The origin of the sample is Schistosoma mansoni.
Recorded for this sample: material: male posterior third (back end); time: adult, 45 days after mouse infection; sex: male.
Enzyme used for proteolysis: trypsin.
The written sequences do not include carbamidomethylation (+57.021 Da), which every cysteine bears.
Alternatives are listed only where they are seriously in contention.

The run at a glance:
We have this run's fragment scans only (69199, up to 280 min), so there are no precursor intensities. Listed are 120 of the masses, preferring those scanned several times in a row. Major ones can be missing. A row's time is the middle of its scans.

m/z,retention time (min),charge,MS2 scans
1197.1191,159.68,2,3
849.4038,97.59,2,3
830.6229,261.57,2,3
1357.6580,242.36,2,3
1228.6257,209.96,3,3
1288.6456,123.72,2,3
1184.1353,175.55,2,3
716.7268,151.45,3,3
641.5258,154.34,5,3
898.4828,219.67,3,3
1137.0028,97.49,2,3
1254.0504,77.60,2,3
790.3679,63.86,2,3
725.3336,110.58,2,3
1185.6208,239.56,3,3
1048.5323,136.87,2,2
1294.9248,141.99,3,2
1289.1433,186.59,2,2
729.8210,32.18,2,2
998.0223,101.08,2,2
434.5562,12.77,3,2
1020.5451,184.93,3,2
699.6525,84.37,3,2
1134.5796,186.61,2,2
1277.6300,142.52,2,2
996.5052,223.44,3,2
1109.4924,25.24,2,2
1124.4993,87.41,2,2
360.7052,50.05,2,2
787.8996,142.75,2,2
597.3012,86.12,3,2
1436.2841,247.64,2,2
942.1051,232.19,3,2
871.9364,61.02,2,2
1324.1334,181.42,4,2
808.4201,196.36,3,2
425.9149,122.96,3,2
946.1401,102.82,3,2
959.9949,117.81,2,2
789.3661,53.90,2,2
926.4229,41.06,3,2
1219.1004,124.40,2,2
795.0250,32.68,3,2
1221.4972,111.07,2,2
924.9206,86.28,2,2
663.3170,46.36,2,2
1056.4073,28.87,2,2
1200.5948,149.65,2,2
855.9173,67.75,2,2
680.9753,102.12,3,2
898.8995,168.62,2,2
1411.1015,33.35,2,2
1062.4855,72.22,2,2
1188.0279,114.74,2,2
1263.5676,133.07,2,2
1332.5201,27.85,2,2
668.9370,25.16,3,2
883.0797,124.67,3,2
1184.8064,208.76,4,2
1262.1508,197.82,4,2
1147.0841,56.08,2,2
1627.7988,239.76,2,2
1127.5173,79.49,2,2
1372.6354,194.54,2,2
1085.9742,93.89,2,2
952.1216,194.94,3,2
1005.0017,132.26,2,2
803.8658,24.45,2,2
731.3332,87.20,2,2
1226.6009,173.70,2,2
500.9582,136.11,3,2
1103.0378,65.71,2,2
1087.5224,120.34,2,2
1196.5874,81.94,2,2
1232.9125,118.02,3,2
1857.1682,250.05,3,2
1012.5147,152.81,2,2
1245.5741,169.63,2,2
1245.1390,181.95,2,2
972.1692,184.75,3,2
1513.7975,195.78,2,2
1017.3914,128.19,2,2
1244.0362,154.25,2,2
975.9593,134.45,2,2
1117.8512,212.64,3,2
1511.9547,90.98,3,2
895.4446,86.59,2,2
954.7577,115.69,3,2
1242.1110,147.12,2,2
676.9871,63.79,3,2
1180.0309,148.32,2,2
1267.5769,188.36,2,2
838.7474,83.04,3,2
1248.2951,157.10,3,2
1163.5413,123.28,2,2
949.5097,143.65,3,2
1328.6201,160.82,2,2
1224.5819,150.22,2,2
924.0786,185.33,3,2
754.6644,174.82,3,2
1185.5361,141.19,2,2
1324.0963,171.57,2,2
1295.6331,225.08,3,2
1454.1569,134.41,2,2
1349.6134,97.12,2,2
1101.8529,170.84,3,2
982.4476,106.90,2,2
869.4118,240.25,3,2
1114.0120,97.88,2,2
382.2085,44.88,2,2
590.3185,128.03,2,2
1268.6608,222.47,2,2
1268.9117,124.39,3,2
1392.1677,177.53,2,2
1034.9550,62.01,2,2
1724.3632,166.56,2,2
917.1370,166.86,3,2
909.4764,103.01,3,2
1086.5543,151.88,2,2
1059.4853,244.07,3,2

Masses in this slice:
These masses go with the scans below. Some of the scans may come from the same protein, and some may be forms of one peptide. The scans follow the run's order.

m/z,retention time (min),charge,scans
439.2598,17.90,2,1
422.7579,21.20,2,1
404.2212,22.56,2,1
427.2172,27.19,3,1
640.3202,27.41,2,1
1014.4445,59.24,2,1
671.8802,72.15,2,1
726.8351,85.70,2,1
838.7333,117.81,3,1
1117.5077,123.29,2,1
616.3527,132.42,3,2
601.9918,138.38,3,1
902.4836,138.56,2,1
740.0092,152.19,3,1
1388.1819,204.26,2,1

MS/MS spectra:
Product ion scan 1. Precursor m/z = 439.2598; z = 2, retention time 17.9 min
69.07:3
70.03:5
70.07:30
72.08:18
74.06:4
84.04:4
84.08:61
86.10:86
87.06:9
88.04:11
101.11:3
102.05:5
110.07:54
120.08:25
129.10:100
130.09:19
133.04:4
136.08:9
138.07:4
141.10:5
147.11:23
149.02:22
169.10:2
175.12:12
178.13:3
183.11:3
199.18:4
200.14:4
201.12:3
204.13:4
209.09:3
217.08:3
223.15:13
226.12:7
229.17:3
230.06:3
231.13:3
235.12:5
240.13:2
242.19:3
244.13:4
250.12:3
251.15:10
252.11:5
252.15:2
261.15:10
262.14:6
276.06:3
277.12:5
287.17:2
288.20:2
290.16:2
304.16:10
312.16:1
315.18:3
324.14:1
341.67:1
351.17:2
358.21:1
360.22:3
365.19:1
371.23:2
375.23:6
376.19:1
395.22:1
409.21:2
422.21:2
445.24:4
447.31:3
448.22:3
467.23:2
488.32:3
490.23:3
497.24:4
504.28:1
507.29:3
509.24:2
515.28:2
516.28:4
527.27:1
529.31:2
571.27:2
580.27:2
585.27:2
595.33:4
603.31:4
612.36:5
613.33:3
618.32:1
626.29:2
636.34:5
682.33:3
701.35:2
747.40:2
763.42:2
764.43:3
Labelled peaks: 72.08 (V immonium); 84.04 (E-H2O immonium); 84.08 (K-NH3 immonium); 86.10 (L/I immonium); 87.06 (N immonium); 101.11 (K immonium); 102.05 (E immonium); 120.08 (F immonium); 129.10 (y1-H2O); 130.09 (y1-NH3); 147.11 (y1); 242.19 (b2); 244.13 (y2-NH3); 261.15 (y2); 360.22 (y3); 371.23 (b3); 376.19 (int(EFV)); 490.23 (int(EFVN)); 504.28 (int(KEFV)); 507.29 (y4); 618.32 (y5-H2O); 636.34 (y5); 747.40 (y6-NH3); 764.43 (y6)
Peptide: LKEFVNK
Confidence: 0.99
Protein: Hsp90 chaperone protein kinase-targeting subunit (G4LZY4)

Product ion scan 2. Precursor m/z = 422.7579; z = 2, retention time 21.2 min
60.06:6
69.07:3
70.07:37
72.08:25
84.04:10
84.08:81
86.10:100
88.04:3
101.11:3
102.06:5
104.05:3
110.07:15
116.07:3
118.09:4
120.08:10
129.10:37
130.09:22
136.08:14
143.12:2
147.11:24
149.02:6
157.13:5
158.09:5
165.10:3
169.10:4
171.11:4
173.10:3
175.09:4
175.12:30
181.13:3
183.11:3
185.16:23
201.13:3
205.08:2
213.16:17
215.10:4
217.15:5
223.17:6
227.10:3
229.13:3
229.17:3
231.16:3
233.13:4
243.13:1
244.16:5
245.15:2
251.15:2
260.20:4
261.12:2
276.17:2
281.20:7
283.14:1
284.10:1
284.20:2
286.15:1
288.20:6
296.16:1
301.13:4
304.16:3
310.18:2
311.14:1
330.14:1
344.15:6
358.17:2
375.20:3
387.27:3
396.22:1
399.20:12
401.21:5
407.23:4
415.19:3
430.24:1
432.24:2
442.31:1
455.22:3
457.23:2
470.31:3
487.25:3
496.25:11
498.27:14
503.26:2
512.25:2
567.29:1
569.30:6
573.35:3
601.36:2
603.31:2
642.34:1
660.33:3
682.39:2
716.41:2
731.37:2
Labelled peaks: 72.08 (V immonium); 84.04 (E-H2O immonium); 84.08 (K-NH3 immonium); 86.10 (L/I immonium); 88.04 (D immonium); 101.11 (a1); 102.06 (E immonium); 129.10 (y1-H2O); 130.09 (y1-NH3); 147.11 (y1); 227.10 (b2-NH3); 260.20 (y2); 344.15 (int(DVE)); 455.22 (b4-NH3); 457.23 (int(DVEL)); 716.41 (y6)
Peptide: KDVELLK
Confidence: 0.40
Protein: Hsp90 chaperone protein kinase-targeting subunit (G4LZY4), if the peptide is right

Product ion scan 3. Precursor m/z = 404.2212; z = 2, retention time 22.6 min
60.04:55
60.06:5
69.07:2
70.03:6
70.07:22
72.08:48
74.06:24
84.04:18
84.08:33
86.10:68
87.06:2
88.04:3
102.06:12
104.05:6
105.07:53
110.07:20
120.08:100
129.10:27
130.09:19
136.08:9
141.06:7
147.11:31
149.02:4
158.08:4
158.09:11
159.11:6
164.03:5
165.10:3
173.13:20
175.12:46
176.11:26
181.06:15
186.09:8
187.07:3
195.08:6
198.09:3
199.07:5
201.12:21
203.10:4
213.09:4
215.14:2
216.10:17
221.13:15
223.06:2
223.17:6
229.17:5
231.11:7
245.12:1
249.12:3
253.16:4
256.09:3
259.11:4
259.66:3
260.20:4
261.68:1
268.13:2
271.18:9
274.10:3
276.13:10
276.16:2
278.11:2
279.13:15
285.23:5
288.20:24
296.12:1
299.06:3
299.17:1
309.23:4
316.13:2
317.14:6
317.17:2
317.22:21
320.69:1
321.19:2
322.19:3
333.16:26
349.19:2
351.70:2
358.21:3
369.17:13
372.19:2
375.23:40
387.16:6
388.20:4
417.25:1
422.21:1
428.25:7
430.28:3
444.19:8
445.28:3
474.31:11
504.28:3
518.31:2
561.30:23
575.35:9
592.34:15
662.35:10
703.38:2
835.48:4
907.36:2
Labelled peaks: 60.04 (a1); 84.04 (Q-NH3 immonium); 84.08 (K-NH3 immonium); 86.10 (L/I immonium); 120.08 (F immonium); 129.10 (y1-H2O); 130.09 (y1-NH3); 147.11 (y1); 198.09 (b2-H2O); 199.07 (b2-NH3); 216.10 (b2); 260.20 (y2); 299.17 (int(QGI)); 317.22 (y3); 333.16 (int(FQG)); 428.25 (y4-NH3); 445.28 (y4); 592.34 (y5); 703.38 (y6-NH3)
Peptide: SQFQGIK
Confidence: 0.99
Protein: Putative actin-depolymerizing factor (G4VGX1)

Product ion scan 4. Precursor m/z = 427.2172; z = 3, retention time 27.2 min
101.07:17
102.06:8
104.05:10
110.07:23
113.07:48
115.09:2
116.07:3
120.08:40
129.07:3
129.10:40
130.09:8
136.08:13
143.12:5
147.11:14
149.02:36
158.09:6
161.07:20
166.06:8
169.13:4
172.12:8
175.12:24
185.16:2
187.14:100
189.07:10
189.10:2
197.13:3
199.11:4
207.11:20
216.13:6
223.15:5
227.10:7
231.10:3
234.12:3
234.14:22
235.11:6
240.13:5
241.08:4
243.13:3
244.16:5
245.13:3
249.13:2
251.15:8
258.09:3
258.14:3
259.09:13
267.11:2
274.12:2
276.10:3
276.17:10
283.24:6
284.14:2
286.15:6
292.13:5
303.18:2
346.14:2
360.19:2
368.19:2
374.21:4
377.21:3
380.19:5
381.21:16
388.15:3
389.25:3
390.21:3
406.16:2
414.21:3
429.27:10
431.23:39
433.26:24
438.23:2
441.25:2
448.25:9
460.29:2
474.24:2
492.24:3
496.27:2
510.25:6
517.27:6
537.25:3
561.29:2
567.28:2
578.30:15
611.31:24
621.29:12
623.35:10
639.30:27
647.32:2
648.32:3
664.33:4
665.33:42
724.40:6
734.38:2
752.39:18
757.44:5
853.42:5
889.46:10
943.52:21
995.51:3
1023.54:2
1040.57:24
Labelled peaks: 101.07 (Q immonium); 102.06 (E immonium); 120.08 (F immonium); 129.10 (y1-H2O); 130.09 (y1-NH3); 136.08 (Y immonium); 147.11 (y1); 258.14 (y2-NH3); 276.17 (b2); 284.14 (y4^2); 390.21 (b3); 438.23 (y3); 567.28 (y4); 664.33 (y5)
Peptide: FKNPEPEYQK
Confidence: 0.90
Protein: Hsp90 chaperone protein kinase-targeting subunit (G4LZY4)
Likely interfering peptide: GMSFGAQR, 2+, precursor 427.20. Ions: 175.12 (y1); 189.07 (b2); 276.10 (b3); 303.18 (y2); 374.21 (y3); 431.23 (y4); 578.30 (y5); 665.33 (y6)

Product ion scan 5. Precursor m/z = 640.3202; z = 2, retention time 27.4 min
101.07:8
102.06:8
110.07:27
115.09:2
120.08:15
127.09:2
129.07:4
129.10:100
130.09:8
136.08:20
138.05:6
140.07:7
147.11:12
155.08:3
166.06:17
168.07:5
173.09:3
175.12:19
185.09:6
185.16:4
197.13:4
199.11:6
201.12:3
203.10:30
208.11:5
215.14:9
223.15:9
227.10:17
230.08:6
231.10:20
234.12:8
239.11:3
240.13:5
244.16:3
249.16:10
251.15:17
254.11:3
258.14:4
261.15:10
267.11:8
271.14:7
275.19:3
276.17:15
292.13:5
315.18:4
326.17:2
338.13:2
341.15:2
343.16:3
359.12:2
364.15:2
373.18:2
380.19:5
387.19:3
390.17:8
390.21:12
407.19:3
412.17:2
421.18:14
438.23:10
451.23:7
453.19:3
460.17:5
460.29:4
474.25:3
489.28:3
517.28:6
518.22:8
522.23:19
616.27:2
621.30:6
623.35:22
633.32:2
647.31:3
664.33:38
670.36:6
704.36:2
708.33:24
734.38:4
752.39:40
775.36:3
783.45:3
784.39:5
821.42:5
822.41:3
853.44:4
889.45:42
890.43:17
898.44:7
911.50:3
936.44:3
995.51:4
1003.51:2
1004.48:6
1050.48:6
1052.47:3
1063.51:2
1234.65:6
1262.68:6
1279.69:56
The same neutral mass as scan 4, in a different charge state and at about the same time. Shared peaks include that scan's b2, b3, y1, y3 and y5.
Labelled peaks: 101.07 (Q immonium); 102.06 (E immonium); 120.08 (F immonium); 129.10 (y1-H2O); 130.09 (y1-NH3); 136.08 (Y immonium); 147.11 (y1); 258.14 (y2-NH3); 276.17 (b2); 373.18 (b3-NH3); 390.21 (b3); 438.23 (y3); 647.31 (y5-NH3); 664.33 (y5); 775.36 (y6-H2O); 890.43 (y7); 1004.48 (y8)
Peptide: FKNPEPEYQK
Confidence: 0.99
Protein: Hsp90 chaperone protein kinase-targeting subunit (G4LZY4)

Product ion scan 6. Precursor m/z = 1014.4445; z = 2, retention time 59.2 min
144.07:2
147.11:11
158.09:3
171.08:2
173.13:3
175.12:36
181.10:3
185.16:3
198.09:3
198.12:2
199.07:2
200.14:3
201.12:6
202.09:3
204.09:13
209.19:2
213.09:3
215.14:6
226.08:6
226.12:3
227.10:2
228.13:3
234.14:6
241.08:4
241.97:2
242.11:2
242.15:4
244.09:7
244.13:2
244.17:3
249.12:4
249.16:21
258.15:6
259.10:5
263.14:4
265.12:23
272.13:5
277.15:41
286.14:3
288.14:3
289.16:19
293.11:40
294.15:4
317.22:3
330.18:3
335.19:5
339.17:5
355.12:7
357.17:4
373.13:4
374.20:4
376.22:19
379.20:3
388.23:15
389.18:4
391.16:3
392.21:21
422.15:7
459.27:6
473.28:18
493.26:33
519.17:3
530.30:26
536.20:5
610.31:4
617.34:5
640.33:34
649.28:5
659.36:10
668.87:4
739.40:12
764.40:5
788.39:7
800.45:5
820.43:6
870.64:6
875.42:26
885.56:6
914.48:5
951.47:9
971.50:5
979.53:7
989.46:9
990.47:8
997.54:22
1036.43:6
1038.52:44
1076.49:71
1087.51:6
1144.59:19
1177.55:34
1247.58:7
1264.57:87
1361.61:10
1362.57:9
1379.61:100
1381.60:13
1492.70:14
Labelled peaks: 158.09 (y1-NH3); 175.12 (y1); 200.14 (int(NL-CO)); 226.08 (int(EN-H2O)); 228.13 (int(NL)); 242.15 (int(AAV)); 244.09 (int(EN)); 265.12 (a2); 272.13 (y2-NH3); 289.16 (y2); 293.11 (b2); 339.17 (int(ENL-H2O)); 355.12 (int(EEN-H2O)); 357.17 (int(ENL)); 373.13 (int(EEN)); 388.23 (y3); 422.15 (b3); 459.27 (y4); 519.17 (b4-NH3); 530.30 (y5); 536.20 (b4); 649.28 (b5); 659.36 (y6); 788.39 (y7); 875.42 (y8); 989.46 (y9); 1076.49 (y10); 1177.55 (y11); 1264.57 (y12); 1361.61 (y13-H2O); 1362.57 (y13-NH3); 1379.61 (y13); 1492.70 (y14)
Peptide: YEENLDSTSNSEEAAVNR
Confidence: 0.99
Protein: Hsp90 chaperone protein kinase-targeting subunit (G4LZY4)

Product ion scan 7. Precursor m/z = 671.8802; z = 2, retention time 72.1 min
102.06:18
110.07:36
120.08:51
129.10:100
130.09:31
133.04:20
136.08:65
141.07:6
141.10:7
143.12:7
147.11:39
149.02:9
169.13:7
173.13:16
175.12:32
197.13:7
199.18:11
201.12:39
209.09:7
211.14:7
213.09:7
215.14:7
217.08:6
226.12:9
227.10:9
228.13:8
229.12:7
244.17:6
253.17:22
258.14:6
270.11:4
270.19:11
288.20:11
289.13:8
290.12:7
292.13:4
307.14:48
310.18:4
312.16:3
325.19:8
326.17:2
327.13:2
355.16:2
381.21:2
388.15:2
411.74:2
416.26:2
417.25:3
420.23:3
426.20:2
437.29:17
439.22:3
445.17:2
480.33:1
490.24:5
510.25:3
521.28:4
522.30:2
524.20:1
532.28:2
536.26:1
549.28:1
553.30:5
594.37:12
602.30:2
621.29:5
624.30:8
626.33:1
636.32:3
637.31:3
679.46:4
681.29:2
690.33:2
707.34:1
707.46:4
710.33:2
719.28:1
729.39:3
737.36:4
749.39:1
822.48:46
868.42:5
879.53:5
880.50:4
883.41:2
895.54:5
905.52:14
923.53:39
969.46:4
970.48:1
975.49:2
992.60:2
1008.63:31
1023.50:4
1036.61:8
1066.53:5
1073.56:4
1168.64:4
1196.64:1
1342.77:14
Labelled peaks: 129.10 (y1-H2O); 130.09 (y1-NH3); 133.04 (C(cam) immonium); 147.11 (y1); 253.17 (b2-NH3); 270.19 (b2); 289.13 (y2-H2O); 290.12 (y2-NH3); 307.14 (y2); 325.19 (int(PLN)); 411.74 (b7^2); 420.23 (y3); 480.33 (b4); 521.28 (y4); 594.37 (b5); 679.46 (a6); 707.46 (b6); 822.48 (b7); 905.52 (b8-H2O); 923.53 (b8); 1008.63 (a9); 1036.61 (b9); 1073.56 (y9); 1196.64 (b10)
Peptide: LRPLNIDTICK
Confidence: 0.99
Protein: Hsp90 chaperone protein kinase-targeting subunit (G4LZY4)

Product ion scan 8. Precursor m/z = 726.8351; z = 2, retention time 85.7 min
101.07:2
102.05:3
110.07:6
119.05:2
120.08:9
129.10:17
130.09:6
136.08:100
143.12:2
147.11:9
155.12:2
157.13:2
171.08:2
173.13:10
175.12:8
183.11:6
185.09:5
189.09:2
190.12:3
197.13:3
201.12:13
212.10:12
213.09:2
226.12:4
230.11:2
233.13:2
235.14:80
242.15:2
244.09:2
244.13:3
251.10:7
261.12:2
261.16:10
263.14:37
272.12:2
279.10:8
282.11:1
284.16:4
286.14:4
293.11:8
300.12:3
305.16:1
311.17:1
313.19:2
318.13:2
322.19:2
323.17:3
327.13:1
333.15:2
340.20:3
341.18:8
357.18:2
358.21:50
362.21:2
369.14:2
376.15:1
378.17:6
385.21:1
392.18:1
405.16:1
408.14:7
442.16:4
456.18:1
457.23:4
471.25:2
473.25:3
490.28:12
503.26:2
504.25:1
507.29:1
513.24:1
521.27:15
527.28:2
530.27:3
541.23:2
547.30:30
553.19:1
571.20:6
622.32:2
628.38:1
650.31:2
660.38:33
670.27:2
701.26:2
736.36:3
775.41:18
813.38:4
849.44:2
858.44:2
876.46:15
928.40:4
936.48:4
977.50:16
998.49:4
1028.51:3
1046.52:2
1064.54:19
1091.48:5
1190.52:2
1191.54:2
Labelled peaks: 102.05 (E immonium); 129.10 (y1-H2O); 130.09 (y1-NH3); 136.08 (Y immonium); 147.11 (y1); 212.10 (int(PN)); 233.13 (int(YP-CO)); 235.14 (a2); 244.13 (y2-NH3); 251.10 (int(YD-CO)); 261.12 (int(YP)); 261.16 (y2); 263.14 (b2); 279.10 (int(YD)); 293.11 (int(YE)); 340.20 (y3-H2O); 341.18 (y3-NH3); 358.21 (y3); 362.21 (b3); 378.17 (int(VYD)); 408.14 (int(DYE)); 442.16 (int(YDY)); 456.18 (int(YEY)); 503.26 (y4-H2O); 504.25 (y4-NH3); 521.27 (y4); 541.23 (int(VYDY)); 571.20 (int(YDYE)); 650.31 (y5); 813.38 (y6); 928.40 (y7); 1091.48 (y8); 1190.52 (y9)
Peptide: YVVYDYEYPNK
Confidence: 0.99
Protein: Putative actin-depolymerizing factor (G4VGX1)

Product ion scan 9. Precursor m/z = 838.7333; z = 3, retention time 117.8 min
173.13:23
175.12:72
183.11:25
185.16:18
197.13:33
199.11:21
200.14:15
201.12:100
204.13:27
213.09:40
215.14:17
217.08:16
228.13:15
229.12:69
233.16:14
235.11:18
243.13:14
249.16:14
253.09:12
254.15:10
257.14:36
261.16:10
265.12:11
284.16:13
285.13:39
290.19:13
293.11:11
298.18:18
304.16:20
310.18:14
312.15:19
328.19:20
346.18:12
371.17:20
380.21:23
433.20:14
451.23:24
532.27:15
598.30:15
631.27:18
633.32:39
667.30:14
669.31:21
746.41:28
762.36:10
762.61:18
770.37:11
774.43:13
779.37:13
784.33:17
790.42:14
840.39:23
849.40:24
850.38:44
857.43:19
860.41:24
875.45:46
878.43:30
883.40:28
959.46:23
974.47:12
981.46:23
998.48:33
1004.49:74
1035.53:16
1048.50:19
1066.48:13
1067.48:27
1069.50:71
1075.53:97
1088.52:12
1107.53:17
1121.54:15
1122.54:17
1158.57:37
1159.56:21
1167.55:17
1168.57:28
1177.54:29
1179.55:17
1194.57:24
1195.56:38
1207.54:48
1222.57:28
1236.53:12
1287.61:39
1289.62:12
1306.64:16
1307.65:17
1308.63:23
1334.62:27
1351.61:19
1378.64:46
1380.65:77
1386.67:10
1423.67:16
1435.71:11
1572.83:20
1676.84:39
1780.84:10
Labelled peaks: 204.13 (y2); 257.14 (a2); 285.13 (b2); 380.21 (b3-H2O); 598.30 (b5); 850.38 (b7); 1107.53 (y9); 1177.54 (y10-NH3); 1194.57 (y10); 1207.54 (b10); 1307.65 (y11)
Peptide: HFLEAHDLEDISEERFNEVGK
Confidence: 0.90
Protein: Putative actin-depolymerizing factor (G4VGX1)

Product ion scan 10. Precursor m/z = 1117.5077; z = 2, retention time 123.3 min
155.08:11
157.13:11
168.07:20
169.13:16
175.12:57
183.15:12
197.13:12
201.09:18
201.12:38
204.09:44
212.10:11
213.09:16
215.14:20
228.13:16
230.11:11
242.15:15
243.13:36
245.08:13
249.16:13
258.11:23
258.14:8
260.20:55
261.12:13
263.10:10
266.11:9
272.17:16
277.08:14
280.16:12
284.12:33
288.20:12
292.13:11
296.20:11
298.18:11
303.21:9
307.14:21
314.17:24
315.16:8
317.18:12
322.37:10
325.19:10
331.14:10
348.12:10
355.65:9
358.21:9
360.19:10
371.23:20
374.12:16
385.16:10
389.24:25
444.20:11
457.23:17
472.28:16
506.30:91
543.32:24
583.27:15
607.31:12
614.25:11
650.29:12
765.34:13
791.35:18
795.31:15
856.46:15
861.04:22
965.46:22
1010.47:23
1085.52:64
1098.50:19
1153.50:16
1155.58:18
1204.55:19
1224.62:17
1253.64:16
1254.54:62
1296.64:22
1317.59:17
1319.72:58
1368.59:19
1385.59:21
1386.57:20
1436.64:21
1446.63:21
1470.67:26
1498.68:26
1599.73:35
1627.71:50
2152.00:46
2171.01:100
Labelled peaks: 201.09 (b2); 260.20 (y2); 284.12 (b3-H2O); 371.23 (y3-H2O); 389.24 (y3); 472.28 (y4-CH4SO); 543.32 (y5-CH4SO); 607.31 (y5); 1010.47 (b8); 1254.54 (b10); 1385.59 (b11); 1470.67 (a12); 1498.68 (b12); 1627.71 (b13)
Peptide: EATYQNFREDMIEAM(ox)ELK
Confidence: 0.90
Protein: Putative actin-depolymerizing factor (G4VGX1)

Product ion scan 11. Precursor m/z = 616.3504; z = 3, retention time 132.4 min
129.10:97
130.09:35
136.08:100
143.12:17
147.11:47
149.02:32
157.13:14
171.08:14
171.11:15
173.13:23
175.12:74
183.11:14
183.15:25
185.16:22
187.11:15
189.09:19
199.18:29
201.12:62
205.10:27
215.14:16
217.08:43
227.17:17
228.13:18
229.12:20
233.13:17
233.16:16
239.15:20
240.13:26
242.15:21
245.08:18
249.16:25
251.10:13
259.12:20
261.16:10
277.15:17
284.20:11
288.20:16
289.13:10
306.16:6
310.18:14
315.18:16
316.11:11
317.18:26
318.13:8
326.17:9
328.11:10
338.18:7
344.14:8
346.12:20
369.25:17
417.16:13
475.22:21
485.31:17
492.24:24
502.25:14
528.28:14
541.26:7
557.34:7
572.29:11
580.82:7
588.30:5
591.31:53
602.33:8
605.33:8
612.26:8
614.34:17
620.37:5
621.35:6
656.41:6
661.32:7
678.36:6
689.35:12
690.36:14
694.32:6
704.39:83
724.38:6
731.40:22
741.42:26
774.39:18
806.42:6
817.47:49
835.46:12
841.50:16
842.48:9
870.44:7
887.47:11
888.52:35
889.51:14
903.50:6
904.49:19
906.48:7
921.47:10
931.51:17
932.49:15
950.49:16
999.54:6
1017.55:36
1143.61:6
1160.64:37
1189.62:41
Labelled peaks: 129.10 (y1-H2O); 130.09 (y1-NH3); 147.11 (y1); 205.10 (b2); 580.82 (y10^2); 605.33 (b11-H2O^2); 614.34 (b11^2); 620.37 (y5); 731.40 (y6-NH3); 835.46 (y7); 841.50 (y15-H2O^2); 932.49 (y8-H2O); 950.49 (y8); 1143.61 (y10-NH3); 1160.64 (y10)
Peptide: FGLLQKPLDSQNFLVK
Confidence: 0.90
Protein: Hsp90 chaperone protein kinase-targeting subunit (G4LZY4)

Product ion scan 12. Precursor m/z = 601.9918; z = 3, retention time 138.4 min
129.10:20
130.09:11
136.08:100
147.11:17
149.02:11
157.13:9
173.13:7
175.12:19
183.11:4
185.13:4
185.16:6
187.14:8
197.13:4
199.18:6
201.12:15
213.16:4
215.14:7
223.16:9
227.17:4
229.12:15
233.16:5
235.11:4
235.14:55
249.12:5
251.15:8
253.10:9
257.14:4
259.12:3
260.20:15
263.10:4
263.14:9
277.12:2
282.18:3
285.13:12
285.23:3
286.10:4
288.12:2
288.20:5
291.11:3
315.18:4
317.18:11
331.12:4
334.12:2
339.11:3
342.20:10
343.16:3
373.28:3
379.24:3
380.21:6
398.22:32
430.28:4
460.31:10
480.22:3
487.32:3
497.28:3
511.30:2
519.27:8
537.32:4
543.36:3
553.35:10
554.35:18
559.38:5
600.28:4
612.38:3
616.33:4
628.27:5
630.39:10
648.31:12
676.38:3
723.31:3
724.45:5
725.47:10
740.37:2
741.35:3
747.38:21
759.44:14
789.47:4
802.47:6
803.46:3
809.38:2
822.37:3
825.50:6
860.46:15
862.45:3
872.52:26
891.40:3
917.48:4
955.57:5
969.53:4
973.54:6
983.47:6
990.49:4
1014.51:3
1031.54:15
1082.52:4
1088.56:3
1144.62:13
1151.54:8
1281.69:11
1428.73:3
Labelled peaks: 129.10 (y1-H2O); 130.09 (y1-NH3); 136.08 (Y immonium); 147.11 (y1); 187.14 (y3^2); 235.14 (a2); 260.20 (y2); 263.14 (b2); 343.16 (int(IND)); 373.28 (y3); 398.22 (int(LFH)); 460.31 (y4); 480.22 (int(HIND)); 497.28 (int(VLFH)); 511.30 (int(LFHI)); 559.38 (y5); 802.47 (y8); 1014.51 (y10-NH3); 1031.54 (y10); 1144.62 (y11)
Peptide: YVLFHINDGGEVSILK
Confidence: 0.99
Protein: Putative actin-depolymerizing factor (G4VGX1)

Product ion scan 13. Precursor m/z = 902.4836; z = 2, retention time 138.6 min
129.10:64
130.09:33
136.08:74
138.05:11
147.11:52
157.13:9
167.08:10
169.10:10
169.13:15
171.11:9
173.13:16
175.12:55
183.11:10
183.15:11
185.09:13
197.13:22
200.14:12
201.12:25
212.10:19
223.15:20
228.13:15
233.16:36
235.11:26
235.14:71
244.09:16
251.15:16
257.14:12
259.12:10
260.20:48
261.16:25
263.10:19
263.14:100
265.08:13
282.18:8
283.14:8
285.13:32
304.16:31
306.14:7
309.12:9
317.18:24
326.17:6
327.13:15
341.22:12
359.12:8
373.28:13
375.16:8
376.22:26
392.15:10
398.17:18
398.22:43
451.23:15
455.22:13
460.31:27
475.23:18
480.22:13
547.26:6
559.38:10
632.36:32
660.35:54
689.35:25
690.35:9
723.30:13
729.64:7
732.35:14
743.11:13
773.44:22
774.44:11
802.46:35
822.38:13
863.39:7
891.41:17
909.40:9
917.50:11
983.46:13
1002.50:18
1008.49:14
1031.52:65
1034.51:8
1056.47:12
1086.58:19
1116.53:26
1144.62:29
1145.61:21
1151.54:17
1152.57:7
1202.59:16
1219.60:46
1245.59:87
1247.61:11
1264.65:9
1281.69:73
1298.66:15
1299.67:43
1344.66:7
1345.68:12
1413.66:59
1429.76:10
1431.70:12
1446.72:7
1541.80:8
The same neutral mass as scan 12, in a different charge state and at about the same time. Recurring here: scan 12's y1, y2, y3, y4, y5, y8, y10 and y11.
Labelled peaks: 129.10 (y1-H2O); 130.09 (y1-NH3); 136.08 (Y immonium); 147.11 (y1); 173.13 (int(SI-CO)); 183.11 (int(SI-H2O)); 200.14 (int(IN-CO)); 201.12 (int(SI)); 223.15 (int(HI-CO)); 228.13 (int(IN)); 233.16 (int(LF-CO)); 235.14 (a2); 244.09 (int(GGE)); 251.15 (int(HI)); 257.14 (int(FH-CO)); 260.20 (y2); 261.16 (int(LF)); 263.14 (b2); 285.13 (int(FH)); 359.12 (int(DGGE)); 373.28 (y3); 376.22 (b3); 398.22 (int(LFH)); 460.31 (y4); 480.22 (int(HIND)); 559.38 (y5); 632.36 (a5); 660.35 (b5); 773.44 (b6); 802.46 (y8); 917.50 (y9); 1002.50 (b8); 1031.52 (y10); 1116.53 (b10); 1144.62 (y11); 1245.59 (b11); 1264.65 (y12-NH3); 1281.69 (y12); 1344.66 (b12); 1413.66 (b13-H2O); 1431.70 (b13)
Peptide: YVLFHINDGGEVSILK
Confidence: 0.99
Protein: Putative actin-depolymerizing factor (G4VGX1)

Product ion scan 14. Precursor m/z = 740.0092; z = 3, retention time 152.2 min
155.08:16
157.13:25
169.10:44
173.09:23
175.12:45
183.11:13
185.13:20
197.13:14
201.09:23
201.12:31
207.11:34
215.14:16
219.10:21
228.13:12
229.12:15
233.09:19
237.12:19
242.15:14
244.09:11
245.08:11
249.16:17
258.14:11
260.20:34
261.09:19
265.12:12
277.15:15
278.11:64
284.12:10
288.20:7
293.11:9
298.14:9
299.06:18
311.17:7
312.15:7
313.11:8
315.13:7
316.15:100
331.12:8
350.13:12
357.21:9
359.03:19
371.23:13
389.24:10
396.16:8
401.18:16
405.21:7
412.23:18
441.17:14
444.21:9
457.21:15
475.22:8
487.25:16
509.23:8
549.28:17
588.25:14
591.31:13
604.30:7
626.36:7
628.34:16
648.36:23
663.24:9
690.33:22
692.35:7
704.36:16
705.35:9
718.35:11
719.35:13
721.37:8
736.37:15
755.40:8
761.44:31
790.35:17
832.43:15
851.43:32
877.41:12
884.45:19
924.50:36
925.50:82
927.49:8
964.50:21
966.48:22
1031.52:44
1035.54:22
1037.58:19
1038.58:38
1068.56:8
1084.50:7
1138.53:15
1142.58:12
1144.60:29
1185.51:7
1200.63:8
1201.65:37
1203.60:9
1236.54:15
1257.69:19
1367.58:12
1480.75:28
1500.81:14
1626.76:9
Against scan 10, this peptide measures about 16.00 Da lighter. The peaks in common include that scan's b2, y2 and y3. Shifted by that mass: that scan's y5 to 591.31.
Labelled peaks: 173.09 (a2); 201.09 (b2); 260.20 (y2); 284.12 (b3-H2O); 371.23 (y3-H2O); 389.24 (y3); 591.31 (y5); 877.41 (y14^2); 1236.54 (b10-H2O); 1367.58 (b11-H2O)
Peptide: EATYQNFREDMIEAMELK
Confidence: 0.90
Protein: Putative actin-depolymerizing factor (G4VGX1)
Likely interfering peptide: YNYLYLVCLTR, 2+, precursor 739.38. Ions: 175.12 (y1); 278.11 (b2); 549.28 (y4); 761.44 (y6); 924.50 (y7); 1037.58 (y8)

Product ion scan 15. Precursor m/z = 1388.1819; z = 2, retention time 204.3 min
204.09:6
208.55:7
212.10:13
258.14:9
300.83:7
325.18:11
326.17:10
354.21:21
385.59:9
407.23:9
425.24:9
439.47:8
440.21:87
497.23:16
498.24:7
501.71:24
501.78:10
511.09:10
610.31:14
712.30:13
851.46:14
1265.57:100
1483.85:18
Labelled peaks: 212.10 (int(GPG)); 258.14 (y2-H2O); 325.18 (b4); 326.17 (int(LDP)); 425.24 (int(LDPV)); 610.31 (b7); 712.30 (y5); 1265.57 (y10)
Peptide: LGPGGLDPVEVFESLPTNLQECFEK
Confidence: 0.60
Protein: Hsp90 chaperone protein kinase-targeting subunit (G4LZY4), if the peptide is right

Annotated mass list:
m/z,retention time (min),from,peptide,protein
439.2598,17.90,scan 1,LKEFVNK,Hsp90 chaperone protein kinase-targeting subunit (G4LZY4)
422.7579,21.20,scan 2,KDVELLK (only a guess),"Hsp90 chaperone protein kinase-targeting subunit (G4LZY4), if the peptide is right"
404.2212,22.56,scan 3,SQFQGIK,Putative actin-depolymerizing factor (G4VGX1)
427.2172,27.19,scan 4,FKNPEPEYQK,Hsp90 chaperone protein kinase-targeting subunit (G4LZY4)
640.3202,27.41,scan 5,FKNPEPEYQK,Hsp90 chaperone protein kinase-targeting subunit (G4LZY4)
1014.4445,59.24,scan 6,YEENLDSTSNSEEAAVNR,Hsp90 chaperone protein kinase-targeting subunit (G4LZY4)
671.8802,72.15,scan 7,LRPLNIDTICK,Hsp90 chaperone protein kinase-targeting subunit (G4LZY4)
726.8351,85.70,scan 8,YVVYDYEYPNK,Putative actin-depolymerizing factor (G4VGX1)
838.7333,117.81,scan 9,HFLEAHDLEDISEERFNEVGK,Putative actin-depolymerizing factor (G4VGX1)
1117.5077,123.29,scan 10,EATYQNFREDMIEAM(ox)ELK,Putative actin-depolymerizing factor (G4VGX1)
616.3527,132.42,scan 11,FGLLQKPLDSQNFLVK,Hsp90 chaperone protein kinase-targeting subunit (G4LZY4)
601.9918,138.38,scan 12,YVLFHINDGGEVSILK,Putative actin-depolymerizing factor (G4VGX1)
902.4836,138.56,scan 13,YVLFHINDGGEVSILK,Putative actin-depolymerizing factor (G4VGX1)
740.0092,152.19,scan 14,EATYQNFREDMIEAMELK,Putative actin-depolymerizing factor (G4VGX1)
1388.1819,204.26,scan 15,LGPGGLDPVEVFESLPTNLQECFEK (uncertain),"Hsp90 chaperone protein kinase-targeting subunit (G4LZY4), if the peptide is right"

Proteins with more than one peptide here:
- Scans 1, 4, 5, 6, 7 and 11: 5 peptides of Hsp90 chaperone protein kinase-targeting subunit (G4LZY4). These scans cover residues 111-121, 136-160, 168-183 and 247-256 of its 389 residues. Scans 2 and 15 may belong here too.
- Scans 3, 8, 9, 10, 12, 13 and 14: 5 peptides of Putative actin-depolymerizing factor (G4VGX1). These scans cover residues 26-41, 46-63, 67-77 and 108-135 of its 140 residues.